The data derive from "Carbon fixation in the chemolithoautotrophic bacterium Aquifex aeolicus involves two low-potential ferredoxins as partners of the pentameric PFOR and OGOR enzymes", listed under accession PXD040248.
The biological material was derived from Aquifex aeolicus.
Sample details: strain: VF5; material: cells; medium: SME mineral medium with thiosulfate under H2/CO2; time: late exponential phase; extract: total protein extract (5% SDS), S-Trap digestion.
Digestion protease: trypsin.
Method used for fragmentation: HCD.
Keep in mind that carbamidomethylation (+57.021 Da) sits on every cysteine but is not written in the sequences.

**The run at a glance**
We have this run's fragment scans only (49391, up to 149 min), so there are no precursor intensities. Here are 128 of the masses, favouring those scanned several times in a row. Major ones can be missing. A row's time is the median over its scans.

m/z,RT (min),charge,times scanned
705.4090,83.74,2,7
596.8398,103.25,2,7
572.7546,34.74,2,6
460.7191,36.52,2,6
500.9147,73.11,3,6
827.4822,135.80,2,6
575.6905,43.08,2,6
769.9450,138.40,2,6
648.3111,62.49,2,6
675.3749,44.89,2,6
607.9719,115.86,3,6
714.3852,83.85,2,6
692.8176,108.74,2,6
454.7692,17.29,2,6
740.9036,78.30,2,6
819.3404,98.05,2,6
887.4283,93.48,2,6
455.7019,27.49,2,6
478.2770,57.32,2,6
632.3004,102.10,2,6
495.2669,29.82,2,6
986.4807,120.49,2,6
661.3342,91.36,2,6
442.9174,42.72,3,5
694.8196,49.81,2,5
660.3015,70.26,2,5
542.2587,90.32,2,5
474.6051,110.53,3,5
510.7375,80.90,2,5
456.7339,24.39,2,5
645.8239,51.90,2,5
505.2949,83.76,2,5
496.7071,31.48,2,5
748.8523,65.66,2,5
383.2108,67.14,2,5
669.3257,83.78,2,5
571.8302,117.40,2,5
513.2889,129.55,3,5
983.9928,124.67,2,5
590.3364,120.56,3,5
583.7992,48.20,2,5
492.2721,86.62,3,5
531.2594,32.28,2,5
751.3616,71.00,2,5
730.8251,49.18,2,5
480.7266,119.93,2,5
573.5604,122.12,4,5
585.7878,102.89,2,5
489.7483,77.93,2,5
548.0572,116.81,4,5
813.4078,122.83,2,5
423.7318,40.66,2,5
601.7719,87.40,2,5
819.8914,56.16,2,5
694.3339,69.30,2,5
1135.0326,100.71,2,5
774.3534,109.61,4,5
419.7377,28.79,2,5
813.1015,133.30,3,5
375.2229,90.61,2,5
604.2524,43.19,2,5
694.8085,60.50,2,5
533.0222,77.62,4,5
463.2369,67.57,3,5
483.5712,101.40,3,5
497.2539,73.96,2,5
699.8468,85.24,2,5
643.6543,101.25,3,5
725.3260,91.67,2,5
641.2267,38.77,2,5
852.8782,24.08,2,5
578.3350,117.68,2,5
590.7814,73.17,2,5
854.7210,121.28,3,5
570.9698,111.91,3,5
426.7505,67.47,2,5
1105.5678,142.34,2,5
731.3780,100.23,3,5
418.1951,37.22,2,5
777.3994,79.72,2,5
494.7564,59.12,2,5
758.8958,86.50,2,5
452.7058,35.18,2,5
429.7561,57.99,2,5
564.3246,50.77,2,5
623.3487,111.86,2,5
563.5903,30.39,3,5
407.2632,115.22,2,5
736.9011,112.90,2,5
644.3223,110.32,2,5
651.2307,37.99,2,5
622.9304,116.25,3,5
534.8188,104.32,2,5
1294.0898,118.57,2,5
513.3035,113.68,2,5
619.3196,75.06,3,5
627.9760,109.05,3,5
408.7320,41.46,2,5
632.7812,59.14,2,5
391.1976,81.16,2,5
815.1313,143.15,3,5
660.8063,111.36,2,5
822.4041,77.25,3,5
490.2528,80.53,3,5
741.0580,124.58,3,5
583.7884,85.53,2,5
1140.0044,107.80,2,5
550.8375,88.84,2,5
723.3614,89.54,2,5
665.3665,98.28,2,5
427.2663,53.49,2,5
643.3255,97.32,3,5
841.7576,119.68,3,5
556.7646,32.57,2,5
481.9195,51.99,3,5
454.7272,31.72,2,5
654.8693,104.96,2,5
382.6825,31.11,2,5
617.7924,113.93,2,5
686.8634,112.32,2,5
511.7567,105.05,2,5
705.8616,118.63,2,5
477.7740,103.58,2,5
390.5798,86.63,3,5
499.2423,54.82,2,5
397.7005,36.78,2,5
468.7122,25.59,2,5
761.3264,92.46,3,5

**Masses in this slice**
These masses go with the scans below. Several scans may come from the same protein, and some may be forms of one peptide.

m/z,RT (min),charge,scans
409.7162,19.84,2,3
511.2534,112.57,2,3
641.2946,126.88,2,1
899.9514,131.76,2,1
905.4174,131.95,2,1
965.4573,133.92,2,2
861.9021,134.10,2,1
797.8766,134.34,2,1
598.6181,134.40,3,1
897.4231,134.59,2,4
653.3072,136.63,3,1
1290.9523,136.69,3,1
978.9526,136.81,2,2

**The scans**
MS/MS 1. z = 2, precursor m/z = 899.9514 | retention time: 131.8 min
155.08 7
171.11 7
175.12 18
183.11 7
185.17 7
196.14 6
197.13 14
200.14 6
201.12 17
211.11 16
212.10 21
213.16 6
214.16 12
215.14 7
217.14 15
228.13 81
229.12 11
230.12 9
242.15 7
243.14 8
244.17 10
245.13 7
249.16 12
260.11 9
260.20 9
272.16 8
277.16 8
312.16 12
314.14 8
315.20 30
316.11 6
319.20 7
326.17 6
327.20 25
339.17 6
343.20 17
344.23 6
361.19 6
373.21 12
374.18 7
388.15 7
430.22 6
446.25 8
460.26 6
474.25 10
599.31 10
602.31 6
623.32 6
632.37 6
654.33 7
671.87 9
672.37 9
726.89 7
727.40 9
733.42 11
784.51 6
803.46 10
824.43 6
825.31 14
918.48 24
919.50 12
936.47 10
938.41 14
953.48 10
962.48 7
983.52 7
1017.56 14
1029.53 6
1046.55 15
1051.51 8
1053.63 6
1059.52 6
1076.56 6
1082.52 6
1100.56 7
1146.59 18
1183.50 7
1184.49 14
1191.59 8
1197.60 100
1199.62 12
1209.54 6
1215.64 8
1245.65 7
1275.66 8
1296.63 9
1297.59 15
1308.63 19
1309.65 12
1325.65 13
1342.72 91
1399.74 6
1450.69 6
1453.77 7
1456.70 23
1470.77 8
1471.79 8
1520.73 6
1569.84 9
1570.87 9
Suggested sequence: ATGIMQPFECYQIIK
Probability correct: 99%
Annotated peaks: {"b2-H2O": 155.08, "b3-H2O": 212.10, "b3": 230.12, "y2": 260.20, "internal TGI": 272.16, "b4": 343.20, "internal PFE": 374.18, "b5": 474.25, "y9^2": 599.31, "b6": 602.31, "y10-H2O^2": 654.33, "y6": 824.43, "y7-NH3": 936.47, "y7": 953.48, "y8-H2O": 1082.52, "y8": 1100.56, "y9": 1197.60, "y10-NH3": 1308.63, "y10": 1325.65, "y11": 1456.70}

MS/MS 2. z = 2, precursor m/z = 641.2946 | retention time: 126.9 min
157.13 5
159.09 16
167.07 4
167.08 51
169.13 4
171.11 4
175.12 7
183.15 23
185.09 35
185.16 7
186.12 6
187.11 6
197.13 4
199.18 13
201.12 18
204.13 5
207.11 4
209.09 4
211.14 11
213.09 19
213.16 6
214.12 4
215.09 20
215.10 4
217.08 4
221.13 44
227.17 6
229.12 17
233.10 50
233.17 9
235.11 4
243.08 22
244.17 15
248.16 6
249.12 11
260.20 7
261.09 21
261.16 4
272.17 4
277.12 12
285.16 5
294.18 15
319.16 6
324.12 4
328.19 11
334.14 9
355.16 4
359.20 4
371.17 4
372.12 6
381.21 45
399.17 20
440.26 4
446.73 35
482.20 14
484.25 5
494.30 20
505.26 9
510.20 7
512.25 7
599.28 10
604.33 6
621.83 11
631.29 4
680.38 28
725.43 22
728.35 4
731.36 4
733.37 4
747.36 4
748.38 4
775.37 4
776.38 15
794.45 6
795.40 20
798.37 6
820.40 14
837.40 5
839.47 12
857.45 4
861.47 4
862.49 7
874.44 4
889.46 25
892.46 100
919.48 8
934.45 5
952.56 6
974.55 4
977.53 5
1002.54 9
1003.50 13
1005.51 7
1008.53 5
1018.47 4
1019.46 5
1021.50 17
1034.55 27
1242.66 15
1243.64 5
Suggested sequence: EMEPDWISFK
Probability correct: 99%
Annotated peaks: {"immonium W": 159.09, "a2": 233.10, "b2-H2O": 243.08, "b2": 261.09, "y2": 294.18, "b3-H2O": 372.12, "y3": 381.21, "internal PDW": 399.17, "y7^2": 446.73, "y4": 494.30, "internal PDWI": 512.25, "internal PDWIS": 599.28, "y5": 680.38, "y6": 795.40, "y7-H2O": 874.44, "y7": 892.46, "y8": 1021.50}

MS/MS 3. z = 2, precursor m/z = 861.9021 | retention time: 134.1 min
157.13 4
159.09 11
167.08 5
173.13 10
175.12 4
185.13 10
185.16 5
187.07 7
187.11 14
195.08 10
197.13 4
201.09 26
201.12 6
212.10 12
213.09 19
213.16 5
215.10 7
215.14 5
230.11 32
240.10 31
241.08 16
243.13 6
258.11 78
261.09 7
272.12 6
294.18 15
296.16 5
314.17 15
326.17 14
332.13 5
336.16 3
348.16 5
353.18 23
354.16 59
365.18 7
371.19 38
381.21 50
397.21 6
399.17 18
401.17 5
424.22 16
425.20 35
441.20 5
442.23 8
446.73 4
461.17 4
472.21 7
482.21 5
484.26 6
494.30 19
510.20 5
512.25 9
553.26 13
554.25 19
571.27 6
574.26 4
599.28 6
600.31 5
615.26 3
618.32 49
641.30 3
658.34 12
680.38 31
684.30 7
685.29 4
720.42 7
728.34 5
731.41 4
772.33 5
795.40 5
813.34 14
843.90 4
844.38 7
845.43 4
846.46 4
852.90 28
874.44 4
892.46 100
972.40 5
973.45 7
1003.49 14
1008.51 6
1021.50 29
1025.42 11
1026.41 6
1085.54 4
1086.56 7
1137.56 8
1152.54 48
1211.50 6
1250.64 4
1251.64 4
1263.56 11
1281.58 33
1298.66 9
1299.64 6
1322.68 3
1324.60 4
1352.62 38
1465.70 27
Compared with scan 2, this peptide measures about 441.22 Da heavier. Recurring here: scan 2's y2, y3, y4, y5, y6, y7, y7^2 and y8.
Suggested sequence: QELAEMEPDWISFK
Probability correct: 99%
Annotated peaks: {"internal LA-CO": 157.13, "immonium W": 159.09, "internal IS-CO": 173.13, "internal LA": 185.13, "internal AE": 201.09, "internal IS": 201.12, "internal PD": 213.09, "internal EL-CO": 215.14, "a2": 230.11, "b2-H2O": 240.10, "b2-NH3": 241.08, "internal EL": 243.13, "b2": 258.11, "internal EM": 261.09, "y2": 294.18, "internal ELA-H2O": 296.16, "internal ELA": 314.17, "internal AEM": 332.13, "b3-H2O": 353.18, "b3-NH3": 354.16, "b3": 371.19, "y3": 381.21, "internal PDW": 399.17, "b4-H2O": 424.22, "b4-NH3": 425.20, "b4": 442.23, "y7^2": 446.73, "internal AEME": 461.17, "y4": 494.30, "internal PDWI": 512.25, "b5-H2O": 553.26, "b5-NH3": 554.25, "b5": 571.27, "internal PDWIS": 599.28, "y10^2": 641.30, "y5": 680.38, "b6-H2O": 684.30, "y6": 795.40, "b7-H2O": 813.34, "precursor-H2O^2": 852.90, "y7-H2O": 874.44, "y7": 892.46, "y8-H2O": 1003.49, "y8": 1021.50, "b9-H2O": 1025.42, "b9-NH3": 1026.41, "y9": 1152.54, "b10-H2O": 1211.50, "y10-H2O": 1263.56, "y10": 1281.58, "b11-H2O": 1324.60, "y11": 1352.62, "y12": 1465.70}

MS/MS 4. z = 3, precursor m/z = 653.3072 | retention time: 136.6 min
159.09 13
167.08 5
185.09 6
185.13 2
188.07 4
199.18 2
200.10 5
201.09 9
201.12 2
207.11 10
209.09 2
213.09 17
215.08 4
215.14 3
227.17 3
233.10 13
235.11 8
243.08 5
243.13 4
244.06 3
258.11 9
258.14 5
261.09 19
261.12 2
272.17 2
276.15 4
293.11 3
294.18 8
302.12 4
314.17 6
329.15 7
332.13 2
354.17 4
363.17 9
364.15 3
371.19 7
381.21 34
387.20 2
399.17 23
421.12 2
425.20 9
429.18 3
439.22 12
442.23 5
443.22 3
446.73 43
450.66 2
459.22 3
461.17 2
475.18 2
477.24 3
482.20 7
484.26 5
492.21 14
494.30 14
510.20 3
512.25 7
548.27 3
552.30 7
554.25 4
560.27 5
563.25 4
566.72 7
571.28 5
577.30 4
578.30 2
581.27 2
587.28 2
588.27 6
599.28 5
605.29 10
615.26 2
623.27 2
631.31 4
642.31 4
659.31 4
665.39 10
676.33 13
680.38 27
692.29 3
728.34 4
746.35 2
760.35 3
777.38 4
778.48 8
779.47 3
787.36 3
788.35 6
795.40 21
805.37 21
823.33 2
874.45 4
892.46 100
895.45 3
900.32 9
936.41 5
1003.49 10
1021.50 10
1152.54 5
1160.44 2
Suggested sequence: YAQELAEMEPDWISFK isolated at M+1
Probability correct: 99%
Annotated peaks: {"immonium W": 159.09, "internal PD-CO": 185.09, "internal LA": 185.13, "internal AQ": 200.10, "internal AE": 201.09, "internal IS": 201.12, "a2": 207.11, "internal PD": 213.09, "internal EL-CO": 215.14, "internal EM-CO": 233.10, "b2": 235.11, "internal EM-H2O": 243.08, "internal EL": 243.13, "internal QE": 258.11, "internal EM": 261.09, "y2": 294.18, "internal DW": 302.12, "internal ELA": 314.17, "internal AQE": 329.15, "internal AEM": 332.13, "b3": 363.17, "internal QEL": 371.19, "y3": 381.21, "internal WIS": 387.20, "internal PDW": 399.17, "internal AQEL": 442.23, "y7^2": 446.73, "internal AEME": 461.17, "b4-NH3": 475.18, "b4": 492.21, "y4": 494.30, "internal PDWI": 512.25, "b5-H2O": 587.28, "b5-NH3": 588.27, "internal PDWIS": 599.28, "b5": 605.29, "b6-NH3": 659.31, "b6": 676.33, "y5": 680.38, "internal PDWISF": 746.35, "a7": 777.38, "b7-H2O": 787.36, "b7-NH3": 788.35, "y6": 795.40, "b7": 805.37, "y7-H2O": 874.45, "y7": 892.46, "b8": 936.41, "y8-H2O": 1003.49, "y8": 1021.50, "y9": 1152.54}

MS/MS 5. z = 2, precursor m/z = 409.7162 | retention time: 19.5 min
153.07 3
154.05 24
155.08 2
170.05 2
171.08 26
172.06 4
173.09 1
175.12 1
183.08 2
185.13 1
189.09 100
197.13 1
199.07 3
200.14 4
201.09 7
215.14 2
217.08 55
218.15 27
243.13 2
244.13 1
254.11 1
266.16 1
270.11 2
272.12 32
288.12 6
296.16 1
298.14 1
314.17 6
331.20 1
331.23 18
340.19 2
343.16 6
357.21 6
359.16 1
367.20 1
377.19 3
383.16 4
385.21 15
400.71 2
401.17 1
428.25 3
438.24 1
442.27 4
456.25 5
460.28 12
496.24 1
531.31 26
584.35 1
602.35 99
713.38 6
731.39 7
Suggested sequence: SEAAEIAK
Probability correct: 99%
Annotated peaks: {"internal EA-CO": 173.09, "internal EA-H2O": 183.08, "internal IA": 185.13, "a2": 189.09, "b2-H2O": 199.07, "y2-H2O": 200.14, "internal EA": 201.09, "internal EI-CO": 215.14, "b2": 217.08, "y2": 218.15, "internal EI": 243.13, "internal EAA-H2O": 254.11, "y5^2": 266.16, "b3-H2O": 270.11, "internal EAA": 272.12, "b3": 288.12, "internal AEI-H2O": 296.16, "internal AEI": 314.17, "y3": 331.23, "b4": 359.16, "internal AAEI": 385.21, "precursor-H2O^2": 400.71, "internal EAAE": 401.17, "y4-H2O": 442.27, "y4": 460.28, "y5": 531.31, "y6-H2O": 584.35, "y6": 602.35, "y7-H2O": 713.38, "y7": 731.39}

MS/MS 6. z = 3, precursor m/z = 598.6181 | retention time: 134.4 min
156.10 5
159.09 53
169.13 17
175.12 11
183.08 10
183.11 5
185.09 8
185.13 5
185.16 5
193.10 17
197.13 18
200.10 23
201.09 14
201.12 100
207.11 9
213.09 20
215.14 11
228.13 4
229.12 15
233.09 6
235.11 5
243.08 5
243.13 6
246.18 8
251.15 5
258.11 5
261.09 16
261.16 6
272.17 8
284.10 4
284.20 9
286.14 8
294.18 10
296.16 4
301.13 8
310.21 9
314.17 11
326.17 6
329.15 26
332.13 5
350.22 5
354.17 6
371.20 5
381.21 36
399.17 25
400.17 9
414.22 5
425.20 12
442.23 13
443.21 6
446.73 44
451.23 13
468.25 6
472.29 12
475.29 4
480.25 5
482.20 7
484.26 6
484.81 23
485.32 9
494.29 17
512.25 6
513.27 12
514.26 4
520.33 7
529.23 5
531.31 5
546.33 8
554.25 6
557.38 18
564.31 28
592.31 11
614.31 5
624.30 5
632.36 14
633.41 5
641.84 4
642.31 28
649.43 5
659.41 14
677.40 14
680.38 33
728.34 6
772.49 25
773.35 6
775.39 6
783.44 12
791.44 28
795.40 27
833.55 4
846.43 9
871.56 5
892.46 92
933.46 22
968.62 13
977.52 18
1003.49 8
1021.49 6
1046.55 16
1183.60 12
Compared with scan 3, this peptide measures about 71.04 Da heavier. Shared peaks include scan 3's y2, y3, y4, y5, y6, y7, y7^2 and y8. Moved by the same mass: scan 3's b2 to 329.15 (b3 here), b3 to 442.23 (b4 here), b4 to 513.27 (b5 here), b5 to 642.31 (b6 here).
Suggested sequence: AQELAEMEPDWISFK
Probability correct: 99%
Annotated peaks: {"immonium W": 159.09, "b2-NH3": 183.08, "b2": 200.10, "y2": 294.18, "internal ELA-H2O": 296.16, "internal ELA": 314.17, "b3": 329.15, "internal AEM": 332.13, "internal QEL": 371.20, "y3": 381.21, "internal PDW": 399.17, "b4-NH3": 425.20, "b4": 442.23, "internal ELAE": 443.21, "y7^2": 446.73, "y4": 494.29, "internal PDWI": 512.25, "b5": 513.27, "a6": 614.31, "b6-H2O": 624.30, "b6": 642.31, "y5": 680.38, "b7": 773.35, "y6": 795.40, "y7": 892.46, "y8-H2O": 1003.49, "y8": 1021.49}

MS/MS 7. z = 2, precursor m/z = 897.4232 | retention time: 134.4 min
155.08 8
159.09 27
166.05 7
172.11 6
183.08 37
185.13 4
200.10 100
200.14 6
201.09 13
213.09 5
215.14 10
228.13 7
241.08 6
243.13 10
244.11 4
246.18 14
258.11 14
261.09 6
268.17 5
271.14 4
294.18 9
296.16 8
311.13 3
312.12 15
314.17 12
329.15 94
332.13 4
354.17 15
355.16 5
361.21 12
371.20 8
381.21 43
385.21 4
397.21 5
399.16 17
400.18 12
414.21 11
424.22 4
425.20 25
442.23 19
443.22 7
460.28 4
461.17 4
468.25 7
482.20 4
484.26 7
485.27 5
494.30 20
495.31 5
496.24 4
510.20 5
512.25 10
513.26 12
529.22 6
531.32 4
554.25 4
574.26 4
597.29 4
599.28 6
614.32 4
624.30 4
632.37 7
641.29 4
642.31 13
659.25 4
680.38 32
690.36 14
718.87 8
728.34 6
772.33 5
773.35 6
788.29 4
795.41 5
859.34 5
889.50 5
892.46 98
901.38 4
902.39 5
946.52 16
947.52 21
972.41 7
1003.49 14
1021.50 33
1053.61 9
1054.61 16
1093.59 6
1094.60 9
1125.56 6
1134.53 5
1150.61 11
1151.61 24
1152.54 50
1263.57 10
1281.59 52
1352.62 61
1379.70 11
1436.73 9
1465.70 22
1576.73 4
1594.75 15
Same neutral mass as scan 6, at another charge and at about the same time. Shared peaks include that scan's b7, y2, y3, y4, y5, y6, y7 and y8.
Suggested sequence: AQELAEMEPDWISFK
Probability correct: 99%
Annotated peaks: {"immonium W": 159.09, "a2": 172.11, "b2-NH3": 183.08, "internal LA": 185.13, "b2": 200.10, "internal AE": 201.09, "internal PD": 213.09, "internal EL-CO": 215.14, "internal EL": 243.13, "internal QE": 258.11, "internal EM": 261.09, "y2": 294.18, "internal ELA-H2O": 296.16, "b3-H2O": 311.13, "b3-NH3": 312.12, "internal ELA": 314.17, "b3": 329.15, "internal AEM": 332.13, "y3": 381.21, "internal PDW": 399.16, "b4-H2O": 424.22, "b4-NH3": 425.20, "b4": 442.23, "internal AEME": 461.17, "a5": 485.27, "y4": 494.30, "b5-NH3": 496.24, "internal PDWI": 512.25, "b5": 513.26, "internal PDWIS": 599.28, "a6": 614.32, "b6-H2O": 624.30, "y10^2": 641.29, "b6": 642.31, "y5": 680.38, "b7": 773.35, "y6": 795.41, "y7": 892.46, "b8": 902.39, "y8-H2O": 1003.49, "y8": 1021.50, "y9-H2O": 1134.53, "y9": 1152.54, "y10-H2O": 1263.57, "y10": 1281.59, "y11": 1352.62, "y12": 1465.70, "y13-H2O": 1576.73, "y13": 1594.75}

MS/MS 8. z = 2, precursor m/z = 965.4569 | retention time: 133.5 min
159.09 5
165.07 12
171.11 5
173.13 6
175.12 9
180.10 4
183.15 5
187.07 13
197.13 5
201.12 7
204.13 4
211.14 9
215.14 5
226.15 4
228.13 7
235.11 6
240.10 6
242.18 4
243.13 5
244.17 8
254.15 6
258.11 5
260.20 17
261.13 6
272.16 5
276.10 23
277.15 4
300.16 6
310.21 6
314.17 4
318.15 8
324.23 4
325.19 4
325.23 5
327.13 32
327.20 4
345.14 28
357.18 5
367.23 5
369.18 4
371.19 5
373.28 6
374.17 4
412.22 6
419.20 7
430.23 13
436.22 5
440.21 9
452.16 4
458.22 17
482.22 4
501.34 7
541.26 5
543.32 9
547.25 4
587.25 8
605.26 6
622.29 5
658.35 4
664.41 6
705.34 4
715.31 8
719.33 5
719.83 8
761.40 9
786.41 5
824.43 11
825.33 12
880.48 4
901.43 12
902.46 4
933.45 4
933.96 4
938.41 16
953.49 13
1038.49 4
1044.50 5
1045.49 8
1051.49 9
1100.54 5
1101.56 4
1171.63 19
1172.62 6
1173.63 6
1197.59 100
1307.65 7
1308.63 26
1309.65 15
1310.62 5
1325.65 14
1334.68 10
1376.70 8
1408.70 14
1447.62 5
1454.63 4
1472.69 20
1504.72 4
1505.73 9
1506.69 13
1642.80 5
Relative to scan 1, the neutral mass is about 131.01 Da heavier. Shared peaks include that scan's y2, y6, y8, y9 and y10. Shifted by that mass: scan 1's b5 to 605.26 (b6 here).
Suggested sequence: DATGIM[Oxidation]QPFECYQIIK
Probability correct: 99%
Annotated peaks: {"internal GI": 171.11, "b2": 187.07, "y2-H2O": 242.18, "internal TGI-H2O": 254.15, "y2": 260.20, "internal IM[Oxidation]": 261.13, "internal TGI": 272.16, "internal M[Oxidation]Q": 276.10, "internal GIM[Oxidation]": 318.15, "b4-H2O": 327.13, "b4": 345.14, "y3": 373.28, "internal PFE": 374.17, "internal TGIM[Oxidation]": 419.20, "a5": 430.23, "b5-H2O": 440.21, "internal CYQ": 452.16, "b5": 458.22, "y4": 501.34, "b6-CH4SO": 541.26, "b6-H2O": 587.25, "b6": 605.26, "y5": 664.41, "b7-H2O": 715.31, "y6": 824.43, "internal PFECYQ": 825.33, "y8": 1100.54, "y9": 1197.59, "y10-H2O": 1307.65, "y10-NH3": 1308.63, "y10": 1325.65, "y11-CH4SO": 1408.70, "y11": 1472.69, "y13": 1642.80}

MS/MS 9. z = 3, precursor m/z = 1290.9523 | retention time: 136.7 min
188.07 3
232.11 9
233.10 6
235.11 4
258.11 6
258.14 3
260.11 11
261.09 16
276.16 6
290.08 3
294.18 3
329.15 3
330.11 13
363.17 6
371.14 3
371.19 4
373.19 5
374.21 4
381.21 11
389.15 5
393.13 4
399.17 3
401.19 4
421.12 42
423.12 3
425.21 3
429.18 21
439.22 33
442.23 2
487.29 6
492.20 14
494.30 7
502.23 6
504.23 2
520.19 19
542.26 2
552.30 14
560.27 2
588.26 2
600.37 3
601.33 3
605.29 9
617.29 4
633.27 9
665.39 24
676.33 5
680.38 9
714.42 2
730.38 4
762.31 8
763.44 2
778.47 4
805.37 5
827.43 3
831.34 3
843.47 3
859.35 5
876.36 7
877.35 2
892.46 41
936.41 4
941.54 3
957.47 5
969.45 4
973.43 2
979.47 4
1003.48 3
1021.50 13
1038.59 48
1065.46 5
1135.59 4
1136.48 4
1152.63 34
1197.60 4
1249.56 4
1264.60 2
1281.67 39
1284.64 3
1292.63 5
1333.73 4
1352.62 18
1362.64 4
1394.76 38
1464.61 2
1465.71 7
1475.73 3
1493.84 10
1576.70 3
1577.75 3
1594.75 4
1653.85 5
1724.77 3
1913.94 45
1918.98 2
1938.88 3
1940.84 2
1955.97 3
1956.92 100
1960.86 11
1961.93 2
Suggested sequence: YAQELAEMEPDWISFKDATGIM[Oxidation]QPFECYQIIK isolated at M+3
Probability correct: 65%
Close rivals: YAQELAEMEPDWISFKDATGIM[Oxidation]QPFECYQ[Deamidated]IIK isolated at M+2, 10%; none of these, 25%
Annotated peaks for the first candidate: {"b2": 235.11, "b3": 363.17, "y8-NH3^2": 542.26, "b5-NH3": 588.26, "b6": 676.33, "b7": 805.37, "b8": 936.41, "b9": 1065.46, "y9": 1197.60, "b13": 1576.70, "b16": 1938.88}

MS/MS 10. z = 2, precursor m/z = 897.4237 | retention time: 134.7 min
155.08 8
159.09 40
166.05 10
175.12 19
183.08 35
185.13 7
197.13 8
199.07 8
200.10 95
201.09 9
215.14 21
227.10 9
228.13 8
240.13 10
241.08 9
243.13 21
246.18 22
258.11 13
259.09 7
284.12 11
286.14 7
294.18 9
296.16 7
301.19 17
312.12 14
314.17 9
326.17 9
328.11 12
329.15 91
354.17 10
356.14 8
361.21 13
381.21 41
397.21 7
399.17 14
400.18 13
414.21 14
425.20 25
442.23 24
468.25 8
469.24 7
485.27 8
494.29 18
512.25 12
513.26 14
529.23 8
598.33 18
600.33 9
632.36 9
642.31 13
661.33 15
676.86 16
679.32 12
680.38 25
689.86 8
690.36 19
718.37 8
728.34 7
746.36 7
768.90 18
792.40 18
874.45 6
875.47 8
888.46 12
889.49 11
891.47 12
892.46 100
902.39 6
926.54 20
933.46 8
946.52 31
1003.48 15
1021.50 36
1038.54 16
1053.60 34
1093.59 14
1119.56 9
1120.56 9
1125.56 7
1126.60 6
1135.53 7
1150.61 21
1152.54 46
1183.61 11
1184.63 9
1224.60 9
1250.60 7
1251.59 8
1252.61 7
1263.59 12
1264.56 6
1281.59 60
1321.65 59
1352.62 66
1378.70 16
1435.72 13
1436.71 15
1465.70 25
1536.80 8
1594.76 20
The same neutral mass as scan 6, in a different charge state and at about the same time. The peaks in common include scan 6's b5, b6, y2, y3, y4, y5, y7 and y8.
Suggested sequence: AQELAEMEPDWISFK
Probability correct: 99%
Annotated peaks: {"immonium W": 159.09, "b2-NH3": 183.08, "internal LA": 185.13, "b2": 200.10, "internal AE": 201.09, "internal EL-CO": 215.14, "internal EP": 227.10, "internal EL": 243.13, "internal QE": 258.11, "y2": 294.18, "internal ELA-H2O": 296.16, "b3-NH3": 312.12, "internal ELA": 314.17, "b3": 329.15, "y3": 381.21, "internal PDW": 399.17, "b4-NH3": 425.20, "b4": 442.23, "a5": 485.27, "y4": 494.29, "internal PDWI": 512.25, "b5": 513.26, "b6": 642.31, "y5": 680.38, "y7-H2O": 874.45, "y7": 892.46, "b8": 902.39, "y8-H2O": 1003.48, "y8": 1021.50, "y9-NH3": 1135.53, "y9": 1152.54, "y10-NH3": 1264.56, "y10": 1281.59, "y11": 1352.62, "y12": 1465.70, "y13": 1594.76}

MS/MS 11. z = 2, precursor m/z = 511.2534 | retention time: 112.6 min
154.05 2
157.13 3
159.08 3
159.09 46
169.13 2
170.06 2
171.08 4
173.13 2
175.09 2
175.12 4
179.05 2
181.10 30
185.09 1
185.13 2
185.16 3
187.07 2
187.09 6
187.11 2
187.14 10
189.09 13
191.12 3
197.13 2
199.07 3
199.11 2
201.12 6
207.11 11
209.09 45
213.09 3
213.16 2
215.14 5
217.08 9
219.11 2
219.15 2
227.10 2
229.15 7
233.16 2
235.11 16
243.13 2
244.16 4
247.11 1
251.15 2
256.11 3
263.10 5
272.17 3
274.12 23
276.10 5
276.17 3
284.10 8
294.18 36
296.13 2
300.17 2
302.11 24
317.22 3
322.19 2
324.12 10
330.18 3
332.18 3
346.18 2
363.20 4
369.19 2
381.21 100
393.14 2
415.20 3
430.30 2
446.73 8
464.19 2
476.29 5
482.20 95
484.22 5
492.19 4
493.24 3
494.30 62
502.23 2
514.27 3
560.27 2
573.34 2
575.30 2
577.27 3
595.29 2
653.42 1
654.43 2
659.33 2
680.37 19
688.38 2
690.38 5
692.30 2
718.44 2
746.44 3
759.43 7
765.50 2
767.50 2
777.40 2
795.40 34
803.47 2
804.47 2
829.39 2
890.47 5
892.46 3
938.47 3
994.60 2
Against scan 2, the neutral mass is about 260.08 Da lighter. The peaks in common include that scan's y2, y3, y4, y5, y6, y7 and y7^2.
Suggested sequence: EPDWISFK
Probability correct: 99%
Annotated peaks: {"immonium W": 159.09, "internal IS-CO": 173.13, "internal PD-CO": 185.09, "a2": 199.11, "internal IS": 201.12, "internal SF-CO": 207.11, "b2-H2O": 209.09, "internal PD": 213.09, "b2": 227.10, "internal SF": 235.11, "internal WI-CO": 272.17, "internal DW-CO": 274.12, "y2-H2O": 276.17, "y2": 294.18, "internal WI": 300.17, "internal DW": 302.11, "b3-H2O": 324.12, "y5-NH3^2": 332.18, "y3-H2O": 363.20, "y3": 381.21, "internal DWI": 415.20, "y7^2": 446.73, "y4-H2O": 476.29, "y4": 494.30, "internal DWIS": 502.23, "y5": 680.37, "y6-H2O": 777.40, "y6": 795.40, "y7": 892.46}

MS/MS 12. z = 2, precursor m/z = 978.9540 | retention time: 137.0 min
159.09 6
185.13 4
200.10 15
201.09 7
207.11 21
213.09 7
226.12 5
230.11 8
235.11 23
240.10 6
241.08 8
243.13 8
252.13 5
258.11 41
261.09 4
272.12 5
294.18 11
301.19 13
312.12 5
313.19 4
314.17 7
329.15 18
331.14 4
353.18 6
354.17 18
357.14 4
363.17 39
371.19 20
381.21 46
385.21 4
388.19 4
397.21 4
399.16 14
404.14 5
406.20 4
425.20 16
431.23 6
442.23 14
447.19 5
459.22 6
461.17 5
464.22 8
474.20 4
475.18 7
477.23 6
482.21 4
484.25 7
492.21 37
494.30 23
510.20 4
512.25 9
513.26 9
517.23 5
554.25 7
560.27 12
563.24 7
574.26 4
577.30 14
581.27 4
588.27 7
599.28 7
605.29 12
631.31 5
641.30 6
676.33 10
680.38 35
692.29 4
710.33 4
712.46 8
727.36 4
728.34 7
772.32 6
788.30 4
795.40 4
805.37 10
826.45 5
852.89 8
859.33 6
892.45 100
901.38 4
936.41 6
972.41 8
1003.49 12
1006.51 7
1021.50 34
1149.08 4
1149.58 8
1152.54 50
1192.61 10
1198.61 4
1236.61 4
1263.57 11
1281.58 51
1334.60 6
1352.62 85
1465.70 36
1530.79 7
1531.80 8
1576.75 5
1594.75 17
Compared with scan 10, this peptide measures about 163.06 Da heavier. Shared peaks include that scan's y5, y7, y8, y9, y10, y11, y12 and y13. Shifted by that mass: scan 10's b2 to 363.17 (b3 here), b3 to 492.21 (b4 here), b4 to 605.29 (b5 here), b5 to 676.33 (b6 here), b6 to 805.37 (b7 here).
Suggested sequence: YAQELAEMEPDWISFK
Probability correct: 99%
Annotated peaks: {"immonium W": 159.09, "internal LA": 185.13, "internal AQ": 200.10, "internal AE": 201.09, "a2": 207.11, "internal PD": 213.09, "internal QE-CO": 230.11, "b2": 235.11, "internal QE-H2O": 240.10, "internal EL": 243.13, "internal QE": 258.11, "internal EM": 261.09, "y2": 294.18, "internal ELA": 314.17, "internal AQE": 329.15, "internal QEL-H2O": 353.18, "b3": 363.17, "internal QEL": 371.19, "y3": 381.21, "internal PDW": 399.16, "internal AQEL": 442.23, "internal AEME": 461.17, "a4": 464.22, "b4-H2O": 474.20, "b4-NH3": 475.18, "b4": 492.21, "y4": 494.30, "internal PDWI": 512.25, "a5": 577.30, "b5-NH3": 588.27, "internal PDWIS": 599.28, "b5": 605.29, "y10^2": 641.30, "b6": 676.33, "y5": 680.38, "y6": 795.40, "b7": 805.37, "y14-H2O^2": 852.89, "y7": 892.45, "b8": 936.41, "y8-H2O": 1003.49, "y8": 1021.50, "y9": 1152.54, "y10-H2O": 1263.57, "y10": 1281.58, "y11-H2O": 1334.60, "y11": 1352.62, "y12": 1465.70, "y13": 1594.75}

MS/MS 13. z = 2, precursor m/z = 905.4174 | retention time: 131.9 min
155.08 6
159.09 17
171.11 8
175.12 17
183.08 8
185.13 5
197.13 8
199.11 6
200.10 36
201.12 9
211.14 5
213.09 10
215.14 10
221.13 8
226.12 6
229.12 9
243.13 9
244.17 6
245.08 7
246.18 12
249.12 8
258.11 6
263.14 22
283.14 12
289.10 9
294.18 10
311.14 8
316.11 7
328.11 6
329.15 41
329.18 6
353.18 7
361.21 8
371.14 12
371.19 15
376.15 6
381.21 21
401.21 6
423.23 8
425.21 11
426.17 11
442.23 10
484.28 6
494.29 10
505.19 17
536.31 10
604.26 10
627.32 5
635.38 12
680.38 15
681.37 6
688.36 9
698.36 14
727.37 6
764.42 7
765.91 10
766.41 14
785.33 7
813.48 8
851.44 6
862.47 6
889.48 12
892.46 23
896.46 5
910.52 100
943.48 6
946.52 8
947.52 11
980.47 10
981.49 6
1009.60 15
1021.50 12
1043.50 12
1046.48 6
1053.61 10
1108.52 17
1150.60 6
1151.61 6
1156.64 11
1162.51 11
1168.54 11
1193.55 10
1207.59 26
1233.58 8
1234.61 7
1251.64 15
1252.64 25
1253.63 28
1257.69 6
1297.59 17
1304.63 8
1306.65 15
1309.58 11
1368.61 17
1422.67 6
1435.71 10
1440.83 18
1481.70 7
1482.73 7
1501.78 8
Compared with scan 10, the neutral mass is about 15.99 Da heavier. Shared peaks include that scan's b3, b4, y2, y3, y4, y5, y7 and y8. Moved by the same mass: scan 10's y9 to 1168.54, y10 to 1297.59, y11 to 1368.61, y12 to 1481.70.
Suggested sequence: AQELAEM[Oxidation]EPDWISFK
Probability correct: 99%
Annotated peaks: {"immonium W": 159.09, "b2-NH3": 183.08, "b2": 200.10, "y2": 294.18, "b3-H2O": 311.14, "b3": 329.15, "internal QEL-H2O": 353.18, "internal QEL": 371.19, "y3": 381.21, "b4-NH3": 425.21, "b4": 442.23, "y4": 494.29, "y5": 680.38, "y7": 892.46, "y8": 1021.50, "y9": 1168.54, "y10-CH4SO": 1233.58, "y10": 1297.59, "y11": 1368.61, "y12": 1481.70}

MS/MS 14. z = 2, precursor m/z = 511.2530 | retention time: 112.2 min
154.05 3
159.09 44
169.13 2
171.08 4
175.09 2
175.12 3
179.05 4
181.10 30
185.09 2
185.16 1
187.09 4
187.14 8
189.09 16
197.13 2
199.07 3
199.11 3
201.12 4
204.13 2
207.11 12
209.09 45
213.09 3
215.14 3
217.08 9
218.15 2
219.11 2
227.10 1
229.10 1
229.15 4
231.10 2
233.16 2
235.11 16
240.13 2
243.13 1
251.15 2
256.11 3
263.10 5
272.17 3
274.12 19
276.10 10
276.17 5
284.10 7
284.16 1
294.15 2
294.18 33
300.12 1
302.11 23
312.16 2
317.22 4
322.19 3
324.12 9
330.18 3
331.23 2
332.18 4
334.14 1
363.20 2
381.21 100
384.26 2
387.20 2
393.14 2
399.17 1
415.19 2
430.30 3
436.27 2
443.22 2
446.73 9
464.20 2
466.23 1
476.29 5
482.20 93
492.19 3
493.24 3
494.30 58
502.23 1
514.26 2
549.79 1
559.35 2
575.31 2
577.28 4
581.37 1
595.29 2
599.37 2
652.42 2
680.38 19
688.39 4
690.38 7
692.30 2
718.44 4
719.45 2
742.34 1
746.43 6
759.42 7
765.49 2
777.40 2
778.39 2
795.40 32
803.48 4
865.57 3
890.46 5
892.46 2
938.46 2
Same precursor as scan 11 and at about the same time. Shared peaks include that scan's b2, y2, y3, y4, y5, y6, y7 and y7^2.
Suggested sequence: EPDWISFK
Probability correct: 99%
Annotated peaks: {"immonium W": 159.09, "internal PD-CO": 185.09, "a2": 199.11, "internal IS": 201.12, "internal SF-CO": 207.11, "b2-H2O": 209.09, "internal PD": 213.09, "b2": 227.10, "internal SF": 235.11, "internal DW-CO": 274.12, "y2-H2O": 276.17, "y2": 294.18, "internal DW": 302.11, "b3-H2O": 324.12, "y5-NH3^2": 332.18, "y3-H2O": 363.20, "y3": 381.21, "internal WIS": 387.20, "internal PDW": 399.17, "internal DWI": 415.19, "y7^2": 446.73, "y4-H2O": 476.29, "y4": 494.30, "internal DWIS": 502.23, "y5": 680.38, "y6-H2O": 777.40, "y6": 795.40, "y7": 892.46}

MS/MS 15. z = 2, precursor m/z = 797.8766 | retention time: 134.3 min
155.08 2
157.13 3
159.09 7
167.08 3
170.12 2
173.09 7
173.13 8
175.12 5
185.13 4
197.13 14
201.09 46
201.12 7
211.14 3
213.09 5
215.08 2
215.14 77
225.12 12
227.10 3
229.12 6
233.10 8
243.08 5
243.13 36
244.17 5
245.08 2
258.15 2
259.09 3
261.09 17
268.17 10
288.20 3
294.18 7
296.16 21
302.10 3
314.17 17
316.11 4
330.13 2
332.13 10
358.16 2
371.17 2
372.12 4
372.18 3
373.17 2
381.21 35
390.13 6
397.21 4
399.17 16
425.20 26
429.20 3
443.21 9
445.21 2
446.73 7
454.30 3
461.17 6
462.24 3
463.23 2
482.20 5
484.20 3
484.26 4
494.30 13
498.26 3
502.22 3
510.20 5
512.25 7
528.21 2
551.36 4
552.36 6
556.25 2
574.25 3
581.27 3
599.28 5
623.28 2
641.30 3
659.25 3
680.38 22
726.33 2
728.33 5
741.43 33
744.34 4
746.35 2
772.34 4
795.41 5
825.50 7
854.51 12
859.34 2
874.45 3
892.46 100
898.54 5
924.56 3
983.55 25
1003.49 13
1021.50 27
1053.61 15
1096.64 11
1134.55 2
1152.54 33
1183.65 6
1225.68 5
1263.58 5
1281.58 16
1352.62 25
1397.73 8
Relative to scan 3, this peptide measures about 128.05 Da lighter. Recurring here: that scan's y5, y7, y7^2, y8, y9, y10, y10^2 and y11. Moved by the same mass: that scan's b4 to 314.17 (b3 here), b5 to 443.21 (b4 here).
Suggested sequence: ELAEMEPDWISFK
Probability correct: 99%
Annotated peaks: {"internal LA-CO": 157.13, "immonium W": 159.09, "internal AE-CO": 173.09, "internal IS-CO": 173.13, "internal LA": 185.13, "internal AE": 201.09, "internal IS": 201.12, "internal PD": 213.09, "a2": 215.14, "b2-H2O": 225.12, "internal EP": 227.10, "internal EM-CO": 233.10, "internal EM-H2O": 243.08, "b2": 243.13, "internal EM": 261.09, "y2": 294.18, "b3-H2O": 296.16, "b3": 314.17, "internal AEM": 332.13, "internal EME-H2O": 372.12, "y3": 381.21, "internal EME": 390.13, "internal PDW": 399.17, "b4-H2O": 425.20, "b4": 443.21, "internal LAEM": 445.21, "y7^2": 446.73, "internal AEME": 461.17, "y4": 494.30, "internal PDWI": 512.25, "internal EPDW": 528.21, "b5-H2O": 556.25, "b5": 574.25, "internal PDWIS": 599.28, "y10^2": 641.30, "y5": 680.38, "internal PDWISF": 746.35, "y7-H2O": 874.45, "y7": 892.46, "y8-H2O": 1003.49, "y8": 1021.50, "y9": 1152.54, "y10": 1281.58, "y11": 1352.62}

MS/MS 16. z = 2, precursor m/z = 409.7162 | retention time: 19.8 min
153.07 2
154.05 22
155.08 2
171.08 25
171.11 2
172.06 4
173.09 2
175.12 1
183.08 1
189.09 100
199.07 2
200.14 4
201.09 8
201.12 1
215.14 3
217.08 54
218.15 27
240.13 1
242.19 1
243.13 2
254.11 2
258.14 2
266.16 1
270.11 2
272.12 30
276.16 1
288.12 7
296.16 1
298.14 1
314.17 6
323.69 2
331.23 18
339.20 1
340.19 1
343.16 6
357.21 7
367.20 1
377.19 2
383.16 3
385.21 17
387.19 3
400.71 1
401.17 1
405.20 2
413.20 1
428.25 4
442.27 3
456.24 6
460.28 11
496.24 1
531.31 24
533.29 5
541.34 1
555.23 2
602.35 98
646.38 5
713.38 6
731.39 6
Same precursor as scan 5 and at about the same time. The peaks in common include that scan's b3, y2, y3, y4, y5, y5^2, y6 and y7.
Suggested sequence: SEAAEIAK
Probability correct: 99%
Annotated peaks: {"internal EA-CO": 173.09, "internal EA-H2O": 183.08, "a2": 189.09, "b2-H2O": 199.07, "y2-H2O": 200.14, "internal EA": 201.09, "y2-NH3": 201.12, "internal EI-CO": 215.14, "b2": 217.08, "y2": 218.15, "internal EI": 243.13, "internal EAA-H2O": 254.11, "y5^2": 266.16, "b3-H2O": 270.11, "internal EAA": 272.12, "b3": 288.12, "internal AEI-H2O": 296.16, "internal AEI": 314.17, "y3": 331.23, "internal AAEI": 385.21, "precursor-H2O^2": 400.71, "internal EAAE": 401.17, "y4-H2O": 442.27, "y4": 460.28, "y5": 531.31, "y6": 602.35, "y7-H2O": 713.38, "y7": 731.39}

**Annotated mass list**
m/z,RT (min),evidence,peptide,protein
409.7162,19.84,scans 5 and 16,SEAAEIAK,pycA
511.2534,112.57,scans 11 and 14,EPDWISFK,pycA
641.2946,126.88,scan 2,EMEPDWISFK,pycA
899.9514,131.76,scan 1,ATGIMQPFECYQIIK,pycA
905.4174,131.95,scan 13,AQELAEM[Oxidation]EPDWISFK,pycA
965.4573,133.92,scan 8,DATGIM[Oxidation]QPFECYQIIK,pycA
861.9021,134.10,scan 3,QELAEMEPDWISFK,pycA
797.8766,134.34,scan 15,ELAEMEPDWISFK,pycA
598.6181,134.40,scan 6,AQELAEMEPDWISFK,pycA
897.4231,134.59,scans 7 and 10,AQELAEMEPDWISFK,pycA
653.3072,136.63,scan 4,YAQELAEMEPDWISFK isolated at M+1,pycA
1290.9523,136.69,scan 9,YAQELAEMEPDWISFKDATGIM[Oxidation]QPFECYQIIK isolated at M+3 (uncertain),"pycA, if the peptide is right"
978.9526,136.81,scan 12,YAQELAEMEPDWISFK,pycA

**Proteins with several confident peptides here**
- Scans 1, 2, 3, 4, 5, 6, 7, 8, 10, 11, 12, 13, 14, 15 and 16: 9 peptides of Pyruvate carboxylase c-terminal domain (pycA, O67484). These scans cover residues 182-213 and 289-296 of its 655 residues. Scan 9 may belong here too.